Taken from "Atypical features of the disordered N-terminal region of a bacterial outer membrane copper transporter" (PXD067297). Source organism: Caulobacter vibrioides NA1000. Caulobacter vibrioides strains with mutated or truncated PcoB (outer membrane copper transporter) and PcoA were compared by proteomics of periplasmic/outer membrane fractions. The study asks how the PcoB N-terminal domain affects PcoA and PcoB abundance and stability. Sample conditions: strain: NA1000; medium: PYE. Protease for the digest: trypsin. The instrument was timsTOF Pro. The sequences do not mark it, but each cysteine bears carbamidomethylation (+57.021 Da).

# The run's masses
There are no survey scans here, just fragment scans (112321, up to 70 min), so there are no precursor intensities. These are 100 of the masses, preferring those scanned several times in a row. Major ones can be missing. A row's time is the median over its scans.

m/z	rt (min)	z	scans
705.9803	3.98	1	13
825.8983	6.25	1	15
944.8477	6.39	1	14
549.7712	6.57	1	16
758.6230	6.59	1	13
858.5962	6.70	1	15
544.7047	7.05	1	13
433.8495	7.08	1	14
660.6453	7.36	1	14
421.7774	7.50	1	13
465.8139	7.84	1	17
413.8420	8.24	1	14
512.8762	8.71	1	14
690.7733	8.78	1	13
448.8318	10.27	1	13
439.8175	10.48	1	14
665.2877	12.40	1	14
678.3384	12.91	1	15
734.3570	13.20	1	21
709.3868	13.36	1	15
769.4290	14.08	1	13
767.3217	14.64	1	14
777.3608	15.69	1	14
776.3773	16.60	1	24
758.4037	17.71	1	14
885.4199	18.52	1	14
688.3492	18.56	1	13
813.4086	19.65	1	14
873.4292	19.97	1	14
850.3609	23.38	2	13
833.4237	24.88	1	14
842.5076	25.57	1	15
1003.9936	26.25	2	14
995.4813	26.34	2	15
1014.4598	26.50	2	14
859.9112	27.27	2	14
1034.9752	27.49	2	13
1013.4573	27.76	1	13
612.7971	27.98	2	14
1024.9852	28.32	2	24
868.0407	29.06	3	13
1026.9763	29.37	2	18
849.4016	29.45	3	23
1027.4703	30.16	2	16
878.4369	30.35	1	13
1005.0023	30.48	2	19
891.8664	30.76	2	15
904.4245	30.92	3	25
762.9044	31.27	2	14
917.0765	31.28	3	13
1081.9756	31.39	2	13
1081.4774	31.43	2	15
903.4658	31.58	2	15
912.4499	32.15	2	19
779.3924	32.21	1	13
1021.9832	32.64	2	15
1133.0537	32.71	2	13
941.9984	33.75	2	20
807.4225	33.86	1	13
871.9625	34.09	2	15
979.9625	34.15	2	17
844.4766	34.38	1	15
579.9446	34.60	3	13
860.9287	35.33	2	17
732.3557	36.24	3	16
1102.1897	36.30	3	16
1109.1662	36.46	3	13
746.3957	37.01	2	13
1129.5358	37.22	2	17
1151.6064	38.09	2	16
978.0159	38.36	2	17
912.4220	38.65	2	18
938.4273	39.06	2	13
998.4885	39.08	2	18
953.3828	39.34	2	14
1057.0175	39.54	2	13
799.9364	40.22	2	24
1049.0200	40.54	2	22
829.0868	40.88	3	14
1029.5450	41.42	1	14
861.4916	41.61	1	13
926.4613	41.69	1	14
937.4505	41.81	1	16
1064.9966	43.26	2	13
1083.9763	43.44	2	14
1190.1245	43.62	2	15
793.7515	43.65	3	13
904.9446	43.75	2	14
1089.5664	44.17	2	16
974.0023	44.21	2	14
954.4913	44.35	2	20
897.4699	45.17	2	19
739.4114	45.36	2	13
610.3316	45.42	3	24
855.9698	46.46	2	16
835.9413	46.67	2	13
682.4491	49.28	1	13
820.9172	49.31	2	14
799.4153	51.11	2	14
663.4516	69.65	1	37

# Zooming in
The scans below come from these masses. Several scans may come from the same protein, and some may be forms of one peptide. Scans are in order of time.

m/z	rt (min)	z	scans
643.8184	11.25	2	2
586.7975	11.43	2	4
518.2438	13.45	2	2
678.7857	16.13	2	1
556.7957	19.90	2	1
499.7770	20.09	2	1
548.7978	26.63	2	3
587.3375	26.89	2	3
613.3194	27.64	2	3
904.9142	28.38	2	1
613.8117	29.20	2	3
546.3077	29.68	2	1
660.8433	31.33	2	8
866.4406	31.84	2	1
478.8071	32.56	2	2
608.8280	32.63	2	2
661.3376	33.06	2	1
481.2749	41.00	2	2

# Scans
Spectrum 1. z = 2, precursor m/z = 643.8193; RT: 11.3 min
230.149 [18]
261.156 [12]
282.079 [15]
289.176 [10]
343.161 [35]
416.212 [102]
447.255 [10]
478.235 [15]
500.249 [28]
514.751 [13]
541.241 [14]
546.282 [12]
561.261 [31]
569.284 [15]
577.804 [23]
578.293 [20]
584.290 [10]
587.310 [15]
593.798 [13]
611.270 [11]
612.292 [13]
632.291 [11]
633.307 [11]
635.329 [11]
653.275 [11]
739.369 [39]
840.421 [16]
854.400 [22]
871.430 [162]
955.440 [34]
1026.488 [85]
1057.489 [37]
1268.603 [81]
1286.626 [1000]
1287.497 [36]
Shortlist:
1. TKGEPAAANDAKN, probability 99%
Fragment assignments:
* 261.156 = y2+
* 561.261 = y5+
* 632.291 = y6+
* 871.430 = y9+
* 1057.489 = y11+
* 230.149 = b2+
* 416.212 = b4+
* 840.421 = b9+
* 955.440 = b10+
* 478.235 = b10++
* 1026.488 = b11+
* 577.804 = b12++
* 343.161 = y7-H2O++
* 854.400 = y9-NH3+
* 584.290 = y12-H2O++
* 569.284 = b12-NH3++
* 1286.626 = precursor+

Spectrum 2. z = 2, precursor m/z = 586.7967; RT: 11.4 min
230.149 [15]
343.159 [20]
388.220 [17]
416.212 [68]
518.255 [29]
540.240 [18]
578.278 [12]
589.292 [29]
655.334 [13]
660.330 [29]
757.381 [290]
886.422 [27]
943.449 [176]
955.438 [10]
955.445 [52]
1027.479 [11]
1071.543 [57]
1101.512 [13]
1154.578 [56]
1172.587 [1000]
Compared with scan 1, this peptide measures about 114.05 Da lighter. The peaks in common include that scan's b2+, b4+ and b10+. Moved by the same mass: scan 1's y6+ to 518.255 (y5+ here), y9+ to 757.381 (y8+ here), y11+ to 943.449 (y10+ here).
Shortlist:
1. TKGEPAAANDAK, probability 99%
Fragment assignments:
* 518.255 = y5+
* 589.292 = y6+
* 660.330 = y7+
* 757.381 = y8+
* 886.422 = y9+
* 943.449 = y10+
* 1071.543 = y11+
* 230.149 = b2+
* 416.212 = b4+
* 655.334 = b7+
* 955.445 = b10+
* 388.220 = a4+
* 578.278 = precursor-NH3++
* 1172.587 = precursor+
* 540.240 = internal-PAAAND

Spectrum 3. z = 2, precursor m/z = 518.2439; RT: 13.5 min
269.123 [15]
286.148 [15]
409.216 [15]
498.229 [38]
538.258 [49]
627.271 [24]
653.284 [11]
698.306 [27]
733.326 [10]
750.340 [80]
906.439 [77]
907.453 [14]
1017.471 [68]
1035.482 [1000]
Shortlist:
1. ERPDEAYR, probability 99%
Fragment assignments:
* 409.216 = y3+
* 538.258 = y4+
* 653.284 = y5+
* 750.340 = y6+
* 906.439 = y7+
* 286.148 = b2+
* 498.229 = b4+
* 627.271 = b5+
* 698.306 = b6+
* 269.123 = b2-NH3+
* 1035.482 = precursor+

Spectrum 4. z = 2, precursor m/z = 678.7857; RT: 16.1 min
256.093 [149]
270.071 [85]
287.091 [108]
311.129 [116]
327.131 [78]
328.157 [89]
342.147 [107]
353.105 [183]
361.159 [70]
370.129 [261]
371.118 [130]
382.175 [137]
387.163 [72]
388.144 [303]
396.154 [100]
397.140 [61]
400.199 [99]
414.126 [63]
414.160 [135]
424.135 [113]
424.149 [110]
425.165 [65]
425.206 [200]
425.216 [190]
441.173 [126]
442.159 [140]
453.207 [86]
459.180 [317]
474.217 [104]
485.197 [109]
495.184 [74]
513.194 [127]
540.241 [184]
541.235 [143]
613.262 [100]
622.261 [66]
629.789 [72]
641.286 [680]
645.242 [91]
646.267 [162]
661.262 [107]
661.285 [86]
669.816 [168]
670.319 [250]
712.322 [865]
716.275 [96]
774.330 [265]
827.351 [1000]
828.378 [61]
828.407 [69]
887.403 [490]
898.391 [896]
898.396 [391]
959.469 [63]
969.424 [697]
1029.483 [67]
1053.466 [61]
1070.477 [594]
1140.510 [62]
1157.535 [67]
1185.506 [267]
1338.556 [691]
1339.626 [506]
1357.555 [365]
Shortlist:
1. NGDTAADATDSYR, probability 99%
Fragment assignments:
* 425.216 = y3+
* 540.241 = y4+
* 641.286 = y5+
* 712.322 = y6+
* 827.351 = y7+
* 898.391 = y8+
* 969.424 = y9+
* 1070.477 = y10+
* 1185.506 = y11+
* 388.144 = b4+
* 459.180 = b5+
* 645.242 = b7+
* 716.275 = b8+
* 1053.466 = y10-NH3+
* 613.262 = y12-NH3++
* 270.071 = b3-NH3+
* 370.129 = b4-H2O+
* 371.118 = b4-NH3+
* 441.173 = b5-H2O+
* 442.159 = b5-NH3+
* 513.194 = b6-NH3+

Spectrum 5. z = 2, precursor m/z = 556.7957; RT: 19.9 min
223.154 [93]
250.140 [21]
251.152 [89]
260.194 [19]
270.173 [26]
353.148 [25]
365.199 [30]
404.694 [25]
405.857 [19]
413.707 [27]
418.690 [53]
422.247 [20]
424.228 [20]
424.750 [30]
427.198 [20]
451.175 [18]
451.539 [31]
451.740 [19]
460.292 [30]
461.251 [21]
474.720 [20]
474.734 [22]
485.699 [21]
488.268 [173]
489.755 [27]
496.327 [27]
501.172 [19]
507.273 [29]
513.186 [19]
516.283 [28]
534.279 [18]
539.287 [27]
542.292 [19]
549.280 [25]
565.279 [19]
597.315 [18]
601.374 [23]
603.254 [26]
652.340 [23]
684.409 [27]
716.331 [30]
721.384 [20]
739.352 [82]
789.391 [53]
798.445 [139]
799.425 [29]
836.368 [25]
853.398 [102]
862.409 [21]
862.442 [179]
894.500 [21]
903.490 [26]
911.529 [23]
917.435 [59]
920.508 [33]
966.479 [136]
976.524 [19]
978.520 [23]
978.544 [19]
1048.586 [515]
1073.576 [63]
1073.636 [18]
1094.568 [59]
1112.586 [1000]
Shortlist:
1. HLNM[Oxidation]LNNLK, probability 99%
Fragment assignments:
* 260.194 = y2+
* 601.374 = y5+
* 862.442 = y7+
* 488.268 = y8++
* 251.152 = b2+
* 365.199 = b3+
* 739.352 = b6+
* 853.398 = b7+
* 427.198 = b7++
* 966.479 = b8+
* 798.445 = y7-CH4SO+
* 911.529 = y8-CH4SO+
* 836.368 = b7-NH3+
* 418.690 = b7-NH3++
* 474.734 = b8-H2O++
* 223.154 = a2+
* 1112.586 = precursor+

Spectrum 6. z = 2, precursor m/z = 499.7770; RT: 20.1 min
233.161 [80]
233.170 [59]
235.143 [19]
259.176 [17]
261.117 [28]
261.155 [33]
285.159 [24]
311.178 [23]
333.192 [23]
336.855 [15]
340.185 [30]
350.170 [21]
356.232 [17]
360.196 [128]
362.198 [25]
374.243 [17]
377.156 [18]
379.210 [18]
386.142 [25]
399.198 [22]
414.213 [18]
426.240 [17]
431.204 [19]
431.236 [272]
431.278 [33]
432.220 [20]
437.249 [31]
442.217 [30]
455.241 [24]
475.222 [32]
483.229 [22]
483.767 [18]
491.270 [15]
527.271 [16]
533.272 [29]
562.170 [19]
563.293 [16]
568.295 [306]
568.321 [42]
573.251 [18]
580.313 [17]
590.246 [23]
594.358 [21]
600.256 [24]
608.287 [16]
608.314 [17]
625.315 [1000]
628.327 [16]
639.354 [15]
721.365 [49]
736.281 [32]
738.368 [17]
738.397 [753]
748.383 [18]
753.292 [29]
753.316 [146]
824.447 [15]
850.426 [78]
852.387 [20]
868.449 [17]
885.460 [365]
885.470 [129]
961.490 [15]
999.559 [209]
Shortlist:
1. IFIGHAGGAR, probability 99%
Fragment assignments:
* 360.196 = y4+
* 431.236 = y5+
* 568.295 = y6+
* 625.315 = y7+
* 738.397 = y8+
* 885.470 = y9+
* 261.155 = b2+
* 374.243 = b3+
* 568.321 = b5+
* 639.354 = b6+
* 824.447 = b9+
* 414.213 = y5-NH3+
* 608.287 = y7-NH3+
* 721.365 = y8-NH3+
* 868.449 = y9-NH3+
* 356.232 = b3-H2O+
* 311.178 = b6-H2O++
* 233.161 = a2+
* 491.270 = precursor-NH3++
* 379.210 = internal-IGHA
* 455.241 = internal-FIGH

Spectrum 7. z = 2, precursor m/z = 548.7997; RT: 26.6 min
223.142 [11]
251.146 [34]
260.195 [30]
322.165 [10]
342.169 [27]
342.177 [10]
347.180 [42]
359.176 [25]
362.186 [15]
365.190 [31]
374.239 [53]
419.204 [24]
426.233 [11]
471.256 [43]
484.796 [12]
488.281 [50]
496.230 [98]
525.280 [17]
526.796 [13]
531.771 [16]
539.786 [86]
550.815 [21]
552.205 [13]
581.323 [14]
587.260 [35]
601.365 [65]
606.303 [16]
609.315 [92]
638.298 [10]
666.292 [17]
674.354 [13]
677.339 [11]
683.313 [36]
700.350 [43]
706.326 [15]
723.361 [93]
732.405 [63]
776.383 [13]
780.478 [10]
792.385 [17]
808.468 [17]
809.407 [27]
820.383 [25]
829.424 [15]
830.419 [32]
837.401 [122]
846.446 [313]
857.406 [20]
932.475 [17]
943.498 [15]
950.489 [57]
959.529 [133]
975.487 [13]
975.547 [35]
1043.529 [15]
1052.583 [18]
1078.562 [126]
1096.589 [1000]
Against scan 5, the neutral mass is about 15.99 Da lighter. The peaks in common include that scan's b2+, b3+, y2+ and y5+. Shifted by that mass, divided by the ion's charge: that scan's b6+ to 723.361, b7+ to 837.401, b7++ to 419.204, b8+ to 950.489, y7+ to 846.446.
Shortlist:
1. HLNMLNNLK, probability 99%
Fragment assignments:
* 260.195 = y2+
* 374.239 = y3+
* 488.281 = y4+
* 601.365 = y5+
* 732.405 = y6+
* 846.446 = y7+
* 959.529 = y8+
* 251.146 = b2+
* 365.190 = b3+
* 496.230 = b4+
* 609.315 = b5+
* 723.361 = b6+
* 362.186 = b6++
* 837.401 = b7+
* 419.204 = b7++
* 950.489 = b8+
* 471.256 = y4-NH3+
* 829.424 = y7-NH3+
* 347.180 = b3-H2O+
* 706.326 = b6-NH3+
* 820.383 = b7-NH3+
* 932.475 = b8-H2O+
* 581.323 = a5+
* 809.407 = a7+
* 539.786 = precursor-H2O++
* 1096.589 = precursor+
* 342.177 = internal-LNN
* 359.176 = internal-LNM

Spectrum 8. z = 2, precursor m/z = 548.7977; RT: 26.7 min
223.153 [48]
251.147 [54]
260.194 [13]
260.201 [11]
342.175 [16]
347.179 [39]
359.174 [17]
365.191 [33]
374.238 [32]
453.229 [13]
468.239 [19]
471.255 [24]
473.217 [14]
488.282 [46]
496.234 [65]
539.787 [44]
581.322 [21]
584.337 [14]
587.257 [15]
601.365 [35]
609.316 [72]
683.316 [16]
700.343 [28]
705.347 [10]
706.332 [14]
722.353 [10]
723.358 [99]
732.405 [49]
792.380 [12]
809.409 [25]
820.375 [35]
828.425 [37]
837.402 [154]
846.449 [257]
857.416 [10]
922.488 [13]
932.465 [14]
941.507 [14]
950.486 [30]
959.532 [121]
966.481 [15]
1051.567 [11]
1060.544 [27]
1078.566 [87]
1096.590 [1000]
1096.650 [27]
The same precursor as scan 7 and at about the same time. Shared peaks include that scan's b8+, y2+, y3+, y4+, y5+, y6+, y7+ and y8+.
Shortlist:
1. HLNMLNNLK, probability 99%
Fragment assignments:
* 260.194 = y2+
* 374.238 = y3+
* 488.282 = y4+
* 601.365 = y5+
* 732.405 = y6+
* 846.449 = y7+
* 959.532 = y8+
* 251.147 = b2+
* 365.191 = b3+
* 496.234 = b4+
* 609.316 = b5+
* 723.358 = b6+
* 837.402 = b7+
* 950.486 = b8+
* 471.255 = y4-NH3+
* 584.337 = y5-NH3+
* 347.179 = b3-H2O+
* 705.347 = b6-H2O+
* 706.332 = b6-NH3+
* 820.375 = b7-NH3+
* 223.153 = a2+
* 468.239 = a4+
* 581.322 = a5+
* 809.409 = a7+
* 922.488 = a8+
* 1096.590 = precursor+
* 342.175 = internal-LNN
* 359.174 = internal-LNM
* 473.217 = internal-NMLN

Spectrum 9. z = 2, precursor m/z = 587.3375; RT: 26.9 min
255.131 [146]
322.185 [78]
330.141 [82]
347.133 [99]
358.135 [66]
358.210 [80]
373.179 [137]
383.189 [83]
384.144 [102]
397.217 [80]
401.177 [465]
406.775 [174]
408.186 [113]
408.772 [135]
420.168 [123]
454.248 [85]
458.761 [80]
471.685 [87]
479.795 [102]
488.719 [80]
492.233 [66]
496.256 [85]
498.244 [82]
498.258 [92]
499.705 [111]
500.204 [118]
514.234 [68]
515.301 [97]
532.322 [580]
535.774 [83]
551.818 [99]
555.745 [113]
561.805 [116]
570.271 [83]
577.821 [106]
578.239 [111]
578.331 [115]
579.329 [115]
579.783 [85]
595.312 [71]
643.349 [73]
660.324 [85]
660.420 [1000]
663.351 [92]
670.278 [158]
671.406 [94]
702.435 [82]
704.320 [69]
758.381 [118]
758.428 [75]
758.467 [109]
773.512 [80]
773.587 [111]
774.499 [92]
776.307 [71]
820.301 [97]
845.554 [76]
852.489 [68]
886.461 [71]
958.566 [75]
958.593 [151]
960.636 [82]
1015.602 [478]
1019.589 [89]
Shortlist:
1. ASGNALKPIFR, probability 99%
Fragment assignments:
* 322.185 = y2+
* 532.322 = y4+
* 660.420 = y5+
* 773.512 = y6+
* 958.593 = y8+
* 479.795 = y8++
* 1015.602 = y9+
* 551.818 = y10++
* 330.141 = b4+
* 401.177 = b5+
* 852.489 = b9+
* 515.301 = y4-NH3+
* 384.144 = b5-NH3+
* 496.256 = b6-H2O+
* 578.331 = precursor-H2O++
* 358.210 = internal-PIF

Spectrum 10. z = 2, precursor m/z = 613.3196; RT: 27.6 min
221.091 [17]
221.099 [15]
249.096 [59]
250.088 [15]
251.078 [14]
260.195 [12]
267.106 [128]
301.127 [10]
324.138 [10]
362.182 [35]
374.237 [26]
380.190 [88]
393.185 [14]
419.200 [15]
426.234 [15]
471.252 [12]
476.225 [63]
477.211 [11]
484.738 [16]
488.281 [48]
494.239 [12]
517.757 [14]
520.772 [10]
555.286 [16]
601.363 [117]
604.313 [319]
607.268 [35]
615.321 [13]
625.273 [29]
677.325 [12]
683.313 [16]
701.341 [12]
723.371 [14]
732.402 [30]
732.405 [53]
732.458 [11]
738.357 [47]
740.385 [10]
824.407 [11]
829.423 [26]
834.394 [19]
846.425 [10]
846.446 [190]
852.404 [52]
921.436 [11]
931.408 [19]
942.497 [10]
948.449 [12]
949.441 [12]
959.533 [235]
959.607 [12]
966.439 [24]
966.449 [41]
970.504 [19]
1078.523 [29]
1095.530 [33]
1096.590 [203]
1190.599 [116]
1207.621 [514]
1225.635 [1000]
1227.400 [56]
Compared with scan 7, the neutral mass is about 129.04 Da heavier. Recurring here: that scan's y2+, y3+, y4+, y5+, y6+, y7+ and y8+. Moved by the same mass: that scan's b2+ to 380.190 (b3+ here), b3+ to 494.239 (b4+ here), b4+ to 625.273 (b5+ here), b5+ to 738.357 (b6+ here), b6+ to 852.404 (b7+ here).
Shortlist:
1. EHLNMLNNLK, probability 99%
Fragment assignments:
* 260.195 = y2+
* 374.237 = y3+
* 488.281 = y4+
* 601.363 = y5+
* 732.405 = y6+
* 846.446 = y7+
* 959.533 = y8+
* 1096.590 = y9+
* 267.106 = b2+
* 380.190 = b3+
* 494.239 = b4+
* 625.273 = b5+
* 738.357 = b6+
* 852.404 = b7+
* 966.449 = b8+
* 471.252 = y4-NH3+
* 829.423 = y7-NH3+
* 942.497 = y8-NH3+
* 249.096 = b2-H2O+
* 362.182 = b3-H2O+
* 476.225 = b4-H2O+
* 477.211 = b4-NH3+
* 607.268 = b5-H2O+
* 834.394 = b7-H2O+
* 824.407 = a7+
* 604.313 = precursor-H2O++
* 1225.635 = precursor+

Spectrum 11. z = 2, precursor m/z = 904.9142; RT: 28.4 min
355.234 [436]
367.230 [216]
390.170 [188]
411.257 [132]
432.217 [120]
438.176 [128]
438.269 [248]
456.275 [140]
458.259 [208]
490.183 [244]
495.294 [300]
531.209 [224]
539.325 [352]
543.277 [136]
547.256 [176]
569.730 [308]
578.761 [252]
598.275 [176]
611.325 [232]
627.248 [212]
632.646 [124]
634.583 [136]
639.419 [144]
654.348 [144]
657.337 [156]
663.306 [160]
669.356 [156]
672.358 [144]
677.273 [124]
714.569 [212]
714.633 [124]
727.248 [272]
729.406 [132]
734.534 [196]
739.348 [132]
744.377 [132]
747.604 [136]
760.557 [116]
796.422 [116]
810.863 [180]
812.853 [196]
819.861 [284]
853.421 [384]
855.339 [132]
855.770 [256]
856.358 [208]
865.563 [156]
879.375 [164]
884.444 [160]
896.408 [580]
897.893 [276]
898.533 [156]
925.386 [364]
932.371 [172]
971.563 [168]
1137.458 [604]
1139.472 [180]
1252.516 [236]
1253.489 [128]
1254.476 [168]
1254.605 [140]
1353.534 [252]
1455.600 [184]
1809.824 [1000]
Shortlist:
1. AVIATTDPDACFDGAER, probability 80%
2. something unlisted, probability 20%
Fragment assignments:
* 432.217 = y4+
* 547.256 = y5+
* 925.386 = y8+
* 1137.458 = y10+
* 1353.534 = y12+
* 677.273 = y12++
* 819.861 = y15++
* 355.234 = b4+
* 456.275 = b5+
* 672.358 = b7+
* 884.444 = b9+
* 810.863 = y15-H2O++
* 438.269 = b5-H2O+
* 539.325 = b6-H2O+
* 654.348 = b7-H2O+
* 896.408 = precursor-NH3++

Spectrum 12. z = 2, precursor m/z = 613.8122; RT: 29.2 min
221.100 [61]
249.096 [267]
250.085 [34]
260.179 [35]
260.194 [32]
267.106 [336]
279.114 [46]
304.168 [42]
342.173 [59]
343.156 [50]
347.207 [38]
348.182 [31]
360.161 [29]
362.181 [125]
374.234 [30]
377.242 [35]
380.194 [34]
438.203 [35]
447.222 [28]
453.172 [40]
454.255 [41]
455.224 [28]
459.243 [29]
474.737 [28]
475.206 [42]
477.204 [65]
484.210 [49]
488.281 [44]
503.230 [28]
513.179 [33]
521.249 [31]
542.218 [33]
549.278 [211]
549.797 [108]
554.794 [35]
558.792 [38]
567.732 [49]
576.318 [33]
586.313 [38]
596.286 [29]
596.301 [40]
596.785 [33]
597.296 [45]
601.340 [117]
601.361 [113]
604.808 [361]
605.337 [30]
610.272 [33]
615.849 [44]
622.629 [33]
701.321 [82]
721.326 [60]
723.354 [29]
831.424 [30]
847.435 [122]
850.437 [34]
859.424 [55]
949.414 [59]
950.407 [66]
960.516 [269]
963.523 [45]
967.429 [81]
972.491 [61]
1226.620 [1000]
Relative to scan 10, this peptide measures about 0.99 Da heavier. Recurring here: that scan's b2+, b3+, y2+, y3+, y4+ and y5+. Shifted by that mass: that scan's b8+ to 967.429, y7+ to 847.435, y8+ to 960.516.
Shortlist:
1. EHLN[Deamidated]MLNNLK, probability 98%
Fragment assignments:
* 260.194 = y2+
* 374.234 = y3+
* 488.281 = y4+
* 601.361 = y5+
* 847.435 = y7+
* 960.516 = y8+
* 549.278 = y9++
* 267.106 = b2+
* 380.194 = b3+
* 967.429 = b8+
* 484.210 = b8++
* 249.096 = b2-H2O+
* 362.181 = b3-H2O+
* 477.204 = b4-H2O+
* 721.326 = b6-H2O+
* 949.414 = b8-H2O+
* 950.407 = b8-NH3+
* 475.206 = b8-H2O++
* 604.808 = precursor-H2O++
* 1226.620 = precursor+
* 342.173 = internal-LNN

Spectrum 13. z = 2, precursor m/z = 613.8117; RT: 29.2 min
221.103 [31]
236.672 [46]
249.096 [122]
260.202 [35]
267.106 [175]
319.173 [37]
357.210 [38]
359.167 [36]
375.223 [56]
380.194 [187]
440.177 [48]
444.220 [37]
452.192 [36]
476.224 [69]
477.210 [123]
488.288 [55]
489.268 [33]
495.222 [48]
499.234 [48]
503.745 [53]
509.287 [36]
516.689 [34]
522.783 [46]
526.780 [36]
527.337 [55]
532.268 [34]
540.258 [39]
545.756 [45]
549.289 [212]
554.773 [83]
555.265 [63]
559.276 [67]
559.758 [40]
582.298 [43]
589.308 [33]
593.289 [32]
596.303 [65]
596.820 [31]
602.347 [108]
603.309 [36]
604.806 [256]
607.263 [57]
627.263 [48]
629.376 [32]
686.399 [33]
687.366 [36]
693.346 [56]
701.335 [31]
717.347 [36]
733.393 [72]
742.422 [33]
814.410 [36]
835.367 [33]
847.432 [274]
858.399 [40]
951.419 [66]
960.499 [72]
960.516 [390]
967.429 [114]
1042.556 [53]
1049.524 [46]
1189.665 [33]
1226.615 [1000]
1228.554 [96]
Same precursor as scan 12 and at about the same time. A modification may sit on another residue here, which would move the fragments between the two sites. The peaks in common include scan 12's b2+, b3+, b8+, y2+, y7+, y8+ and y9++.
Shortlist:
1. EHLNMLNN[Deamidated]LK, probability 70%
2. EHLNMLN[Deamidated]NLK, probability 30%
The site of the modification is ambiguous.
Fragment assignments (top candidate):
* 260.202 = y2+
* 375.223 = y3+
* 489.268 = y4+
* 602.347 = y5+
* 733.393 = y6+
* 847.432 = y7+
* 960.516 = y8+
* 549.289 = y9++
* 267.106 = b2+
* 380.194 = b3+
* 967.429 = b8+
* 357.210 = y3-H2O+
* 249.096 = b2-H2O+
* 476.224 = b4-H2O+
* 477.210 = b4-NH3+
* 607.263 = b5-H2O+
* 835.367 = b7-NH3+
* 604.806 = precursor-H2O++
* 1226.615 = precursor+

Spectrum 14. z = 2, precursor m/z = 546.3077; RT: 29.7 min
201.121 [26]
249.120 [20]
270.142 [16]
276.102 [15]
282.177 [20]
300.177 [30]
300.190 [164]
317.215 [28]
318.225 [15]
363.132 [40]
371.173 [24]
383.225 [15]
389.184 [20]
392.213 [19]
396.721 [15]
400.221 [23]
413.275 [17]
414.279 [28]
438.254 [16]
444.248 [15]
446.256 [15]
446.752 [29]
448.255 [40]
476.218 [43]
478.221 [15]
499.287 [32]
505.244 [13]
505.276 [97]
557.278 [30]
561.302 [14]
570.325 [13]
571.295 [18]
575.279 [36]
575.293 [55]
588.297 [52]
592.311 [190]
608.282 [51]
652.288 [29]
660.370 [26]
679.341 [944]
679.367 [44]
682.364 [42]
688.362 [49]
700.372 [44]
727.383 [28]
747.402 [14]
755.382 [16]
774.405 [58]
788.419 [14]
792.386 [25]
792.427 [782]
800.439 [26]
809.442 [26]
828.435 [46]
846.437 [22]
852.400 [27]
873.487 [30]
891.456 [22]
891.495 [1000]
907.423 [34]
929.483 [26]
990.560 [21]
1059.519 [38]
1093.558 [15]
Shortlist:
1. TVVLSSGMIGK, probability 99%
Fragment assignments:
* 317.215 = y3+
* 448.255 = y4+
* 505.276 = y5+
* 592.311 = y6+
* 679.341 = y7+
* 792.427 = y8+
* 396.721 = y8++
* 891.495 = y9+
* 446.256 = y9++
* 990.560 = y10+
* 201.121 = b2+
* 300.190 = b3+
* 413.275 = b4+
* 575.279 = y6-NH3+
* 774.405 = y8-H2O+
* 873.487 = y9-H2O+
* 282.177 = b3-H2O+
* 276.102 = internal-SGM
* 363.132 = internal-SSGM
* 389.184 = internal-SGMI

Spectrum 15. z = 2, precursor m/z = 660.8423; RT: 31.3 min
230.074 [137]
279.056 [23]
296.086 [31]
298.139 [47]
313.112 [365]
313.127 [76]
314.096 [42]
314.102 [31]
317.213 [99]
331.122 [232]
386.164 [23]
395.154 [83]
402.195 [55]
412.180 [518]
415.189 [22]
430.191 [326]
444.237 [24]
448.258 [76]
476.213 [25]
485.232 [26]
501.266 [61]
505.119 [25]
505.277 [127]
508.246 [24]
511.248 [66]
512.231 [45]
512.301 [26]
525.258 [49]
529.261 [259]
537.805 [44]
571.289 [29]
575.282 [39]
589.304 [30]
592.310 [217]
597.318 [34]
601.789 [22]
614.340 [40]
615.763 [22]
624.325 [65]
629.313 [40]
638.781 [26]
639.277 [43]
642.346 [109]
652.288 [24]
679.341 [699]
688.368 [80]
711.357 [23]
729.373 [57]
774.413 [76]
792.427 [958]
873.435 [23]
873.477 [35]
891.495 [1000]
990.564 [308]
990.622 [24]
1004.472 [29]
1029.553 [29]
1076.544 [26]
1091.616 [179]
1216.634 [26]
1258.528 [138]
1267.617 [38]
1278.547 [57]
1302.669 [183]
Relative to scan 14, the neutral mass is about 229.07 Da heavier. Shared peaks include scan 14's y3+, y4+, y5+, y6+, y7+, y8+, y9+ and y10+. Moved by the same mass: scan 14's b2+ to 430.191 (b4+ here), b3+ to 529.261 (b5+ here), b4+ to 642.346 (b6+ here).
Shortlist:
1. NDTVVLSSGMIGK, probability 99%
Fragment assignments:
* 317.213 = y3+
* 448.258 = y4+
* 505.277 = y5+
* 592.310 = y6+
* 679.341 = y7+
* 792.427 = y8+
* 891.495 = y9+
* 990.564 = y10+
* 1091.616 = y11+
* 230.074 = b2+
* 331.122 = b3+
* 430.191 = b4+
* 529.261 = b5+
* 642.346 = b6+
* 729.373 = b7+
* 873.435 = b9+
* 1004.472 = b10+
* 575.282 = y6-NH3+
* 774.413 = y8-H2O+
* 873.477 = y9-H2O+
* 537.805 = y11-NH3++
* 313.112 = b3-H2O+
* 314.096 = b3-NH3+
* 412.180 = b4-H2O+
* 511.248 = b5-H2O+
* 512.231 = b5-NH3+
* 624.325 = b6-H2O+
* 711.357 = b7-H2O+
* 402.195 = a4+
* 501.266 = a5+

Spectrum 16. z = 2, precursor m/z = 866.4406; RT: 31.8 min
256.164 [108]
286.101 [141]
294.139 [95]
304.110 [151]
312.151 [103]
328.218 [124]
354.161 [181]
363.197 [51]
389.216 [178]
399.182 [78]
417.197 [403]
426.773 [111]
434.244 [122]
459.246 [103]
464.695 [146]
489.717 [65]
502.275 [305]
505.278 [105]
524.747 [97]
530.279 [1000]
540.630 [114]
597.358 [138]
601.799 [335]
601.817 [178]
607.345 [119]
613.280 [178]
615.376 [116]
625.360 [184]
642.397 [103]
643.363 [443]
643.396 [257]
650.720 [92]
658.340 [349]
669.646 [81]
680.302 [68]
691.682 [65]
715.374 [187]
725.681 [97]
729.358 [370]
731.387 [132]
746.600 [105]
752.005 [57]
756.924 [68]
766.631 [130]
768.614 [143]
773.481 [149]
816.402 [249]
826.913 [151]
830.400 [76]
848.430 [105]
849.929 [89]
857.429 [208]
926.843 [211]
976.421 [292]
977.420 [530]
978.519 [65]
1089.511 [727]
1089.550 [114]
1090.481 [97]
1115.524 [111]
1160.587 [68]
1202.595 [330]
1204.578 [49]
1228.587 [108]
Shortlist:
1. SDTLIILCSSHAATSR, probability 99%
Fragment assignments:
* 363.197 = y3+
* 505.278 = y5+
* 729.358 = y7+
* 816.402 = y8+
* 976.421 = y9+
* 1089.511 = y10+
* 1202.595 = y11+
* 601.799 = y11++
* 658.340 = y12++
* 304.110 = b3+
* 417.197 = b4+
* 530.279 = b5+
* 643.363 = b6+
* 286.101 = b3-H2O+
* 399.182 = b4-H2O+
* 625.360 = b6-H2O+
* 857.429 = precursor-H2O++

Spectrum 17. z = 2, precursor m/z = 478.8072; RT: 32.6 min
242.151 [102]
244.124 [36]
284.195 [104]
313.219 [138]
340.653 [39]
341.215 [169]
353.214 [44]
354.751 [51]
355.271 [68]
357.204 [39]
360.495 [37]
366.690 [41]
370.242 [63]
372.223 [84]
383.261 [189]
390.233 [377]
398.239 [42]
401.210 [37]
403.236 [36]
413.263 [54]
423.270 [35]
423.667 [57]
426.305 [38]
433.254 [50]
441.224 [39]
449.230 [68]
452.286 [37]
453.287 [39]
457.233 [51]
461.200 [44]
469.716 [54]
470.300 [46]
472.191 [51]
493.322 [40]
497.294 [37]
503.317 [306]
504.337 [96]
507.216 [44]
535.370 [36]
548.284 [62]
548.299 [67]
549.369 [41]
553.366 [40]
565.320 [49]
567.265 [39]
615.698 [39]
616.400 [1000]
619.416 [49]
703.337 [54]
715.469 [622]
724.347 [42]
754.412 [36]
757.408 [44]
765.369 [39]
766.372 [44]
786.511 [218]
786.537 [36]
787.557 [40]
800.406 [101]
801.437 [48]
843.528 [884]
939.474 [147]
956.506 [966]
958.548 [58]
Shortlist:
1. LGAVIIGVSK, probability 99%
Fragment assignments:
* 390.233 = y4+
* 503.317 = y5+
* 616.400 = y6+
* 715.469 = y7+
* 786.511 = y8+
* 843.528 = y9+
* 242.151 = b3+
* 341.215 = b4+
* 372.223 = y4-H2O+
* 413.263 = y9-H2O++
* 549.369 = b6-H2O+
* 470.300 = precursor-NH3++
* 284.195 = internal-AVI
* 383.261 = internal-VIIG

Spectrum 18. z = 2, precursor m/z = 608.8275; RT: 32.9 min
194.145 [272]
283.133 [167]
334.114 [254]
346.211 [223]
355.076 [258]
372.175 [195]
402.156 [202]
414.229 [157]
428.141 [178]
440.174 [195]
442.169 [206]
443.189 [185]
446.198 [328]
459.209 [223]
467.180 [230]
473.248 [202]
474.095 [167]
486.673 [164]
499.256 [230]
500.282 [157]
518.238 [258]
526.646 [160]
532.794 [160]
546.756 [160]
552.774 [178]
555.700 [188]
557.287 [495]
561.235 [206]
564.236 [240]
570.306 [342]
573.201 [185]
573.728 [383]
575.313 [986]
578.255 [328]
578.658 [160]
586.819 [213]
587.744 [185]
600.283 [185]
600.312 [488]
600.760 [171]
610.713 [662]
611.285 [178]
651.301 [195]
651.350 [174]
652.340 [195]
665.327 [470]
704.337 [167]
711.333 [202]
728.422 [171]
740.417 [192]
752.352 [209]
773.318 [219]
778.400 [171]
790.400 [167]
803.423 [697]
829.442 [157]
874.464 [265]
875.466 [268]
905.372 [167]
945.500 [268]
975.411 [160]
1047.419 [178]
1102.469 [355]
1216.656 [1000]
Shortlist:
1. LSAAADLSEAIR, probability 50%
2. something unlisted, probability 50%
Fragment assignments:
* 575.313 = y5+
* 803.423 = y7+
* 874.464 = y8+
* 945.500 = y9+
* 473.248 = y9++
* 414.229 = b5+
* 600.312 = precursor-NH3++
* 1216.656 = precursor+
* 875.466 = y8+ 13C

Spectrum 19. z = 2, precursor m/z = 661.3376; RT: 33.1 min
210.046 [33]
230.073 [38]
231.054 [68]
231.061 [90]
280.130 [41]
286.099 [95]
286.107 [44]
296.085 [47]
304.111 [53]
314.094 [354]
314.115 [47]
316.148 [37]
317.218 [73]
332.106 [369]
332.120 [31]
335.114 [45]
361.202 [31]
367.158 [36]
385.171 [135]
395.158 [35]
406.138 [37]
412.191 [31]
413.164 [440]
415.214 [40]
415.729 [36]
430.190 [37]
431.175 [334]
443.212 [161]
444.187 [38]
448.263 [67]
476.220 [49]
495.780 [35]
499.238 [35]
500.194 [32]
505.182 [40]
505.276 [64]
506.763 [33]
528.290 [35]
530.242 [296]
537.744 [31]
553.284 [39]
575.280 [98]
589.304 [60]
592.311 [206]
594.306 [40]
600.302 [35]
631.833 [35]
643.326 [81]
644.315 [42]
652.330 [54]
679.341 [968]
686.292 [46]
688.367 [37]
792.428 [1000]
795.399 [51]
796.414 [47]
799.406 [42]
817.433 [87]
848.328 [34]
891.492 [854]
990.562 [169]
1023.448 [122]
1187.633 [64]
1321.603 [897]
Relative to scan 15, this peptide measures about 0.99 Da heavier. The peaks in common include scan 15's y3+, y4+, y5+, y6+, y7+, y8+, y9+ and y10+. Moved by the same mass: that scan's b2+ to 231.061, b3+ to 332.106, b4+ to 431.175, b5+ to 530.242, b6+ to 643.326.
Shortlist:
1. N[Deamidated]DTVVLSSGMIGK, probability 98%
Fragment assignments:
* 317.218 = y3+
* 448.263 = y4+
* 505.276 = y5+
* 592.311 = y6+
* 679.341 = y7+
* 792.428 = y8+
* 891.492 = y9+
* 990.562 = y10+
* 495.780 = y10++
* 231.061 = b2+
* 332.106 = b3+
* 431.175 = b4+
* 530.242 = b5+
* 643.326 = b6+
* 575.280 = y6-NH3+
* 314.094 = b3-H2O+
* 413.164 = b4-H2O+
* 304.111 = a3+
* 652.330 = precursor-H2O++
* 316.148 = internal-DTV
* 415.214 = internal-DTVV

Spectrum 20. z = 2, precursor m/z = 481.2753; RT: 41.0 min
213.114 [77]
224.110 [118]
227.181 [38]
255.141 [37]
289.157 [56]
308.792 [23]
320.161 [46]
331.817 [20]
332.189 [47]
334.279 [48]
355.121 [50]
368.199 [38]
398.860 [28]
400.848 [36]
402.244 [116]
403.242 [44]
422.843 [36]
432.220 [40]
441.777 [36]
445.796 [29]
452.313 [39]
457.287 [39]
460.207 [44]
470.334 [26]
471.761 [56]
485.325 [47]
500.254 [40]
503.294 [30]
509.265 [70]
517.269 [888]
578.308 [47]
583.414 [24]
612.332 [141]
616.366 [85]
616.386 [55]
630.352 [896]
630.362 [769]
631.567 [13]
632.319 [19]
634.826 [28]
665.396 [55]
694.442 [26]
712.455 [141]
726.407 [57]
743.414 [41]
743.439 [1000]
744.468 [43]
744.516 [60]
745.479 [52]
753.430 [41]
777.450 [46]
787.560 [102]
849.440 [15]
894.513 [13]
Shortlist:
1. AFILDLNR, probability 99%
Fragment assignments:
* 289.157 = y2+
* 402.244 = y3+
* 517.269 = y4+
* 630.362 = y5+
* 743.439 = y6+
* 332.189 = b3+
* 612.332 = y5-H2O+
* 726.407 = y6-NH3+

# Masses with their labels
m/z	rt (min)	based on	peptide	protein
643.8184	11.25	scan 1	TKGEPAAANDAKN	Sec translocon accessory complex subunit YajC (A0A0H3CB17)
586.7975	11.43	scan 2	TKGEPAAANDAK	Sec translocon accessory complex subunit YajC (A0A0H3CB17)
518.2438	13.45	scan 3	ERPDEAYR	Membrane-associated phospholipid phosphatase (A0A0H3CAS9)
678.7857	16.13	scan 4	NGDTAADATDSYR	Beta-glucosidase (A0A0H3C9V1)
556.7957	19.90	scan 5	HLNM[Oxidation]LNNLK	Sec translocon accessory complex subunit YajC (A0A0H3CB17)
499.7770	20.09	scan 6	IFIGHAGGAR	Histidinol-phosphatase (A0A0H3CA67)
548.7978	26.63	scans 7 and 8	HLNMLNNLK	Sec translocon accessory complex subunit YajC (A0A0H3CB17)
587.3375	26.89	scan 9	ASGNALKPIFR	Tetratricopeptide repeat family protein (A0A0H3C7F9)
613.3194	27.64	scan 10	EHLNMLNNLK	Sec translocon accessory complex subunit YajC (A0A0H3CB17)
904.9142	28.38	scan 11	AVIATTDPDACFDGAER (uncertain)	Histidinol-phosphatase (A0A0H3CA67), if the peptide is right
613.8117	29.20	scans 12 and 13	EHLN[Deamidated]MLNNLK	Sec translocon accessory complex subunit YajC (A0A0H3CB17)
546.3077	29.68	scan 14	TVVLSSGMIGK	Sec translocon accessory complex subunit YajC (A0A0H3CB17)
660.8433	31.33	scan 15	NDTVVLSSGMIGK	Sec translocon accessory complex subunit YajC (A0A0H3CB17)
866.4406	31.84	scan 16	SDTLIILCSSHAATSR	Tetratricopeptide repeat family protein (A0A0H3C7F9)
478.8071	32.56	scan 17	LGAVIIGVSK	thioredoxin-dependent peroxiredoxin (A0A0H3CAR2)
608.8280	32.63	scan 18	LSAAADLSEAIR (uncertain)	Tetratricopeptide repeat family protein (A0A0H3C7F9), if the peptide is right
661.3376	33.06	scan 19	N[Deamidated]DTVVLSSGMIGK	Sec translocon accessory complex subunit YajC (A0A0H3CB17)
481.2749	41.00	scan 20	AFILDLNR	Histidinol-phosphatase (A0A0H3CA67)

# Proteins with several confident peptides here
- Scans 1, 2, 5, 7, 8, 10, 12, 13, 14, 15 and 19: 6 peptides of Sec translocon accessory complex subunit YajC (CCNA_02071, A0A0H3CB17). These scans cover residues 37-46, 48-60 and 91-103 of its 103 residues.
- Scans 6 and 20: 2 peptides of Histidinol-phosphatase (CCNA_02335, A0A0H3CA67). These scans cover residues 13-20 and 139-148 of its 278 residues. Scan 11 may belong here too.
- Scans 9 and 16: 2 peptides of Tetratricopeptide repeat family protein (CCNA_01479, A0A0H3C7F9). These scans cover residues 44-54 and 76-91 of its 687 residues. Scan 18 may belong here too.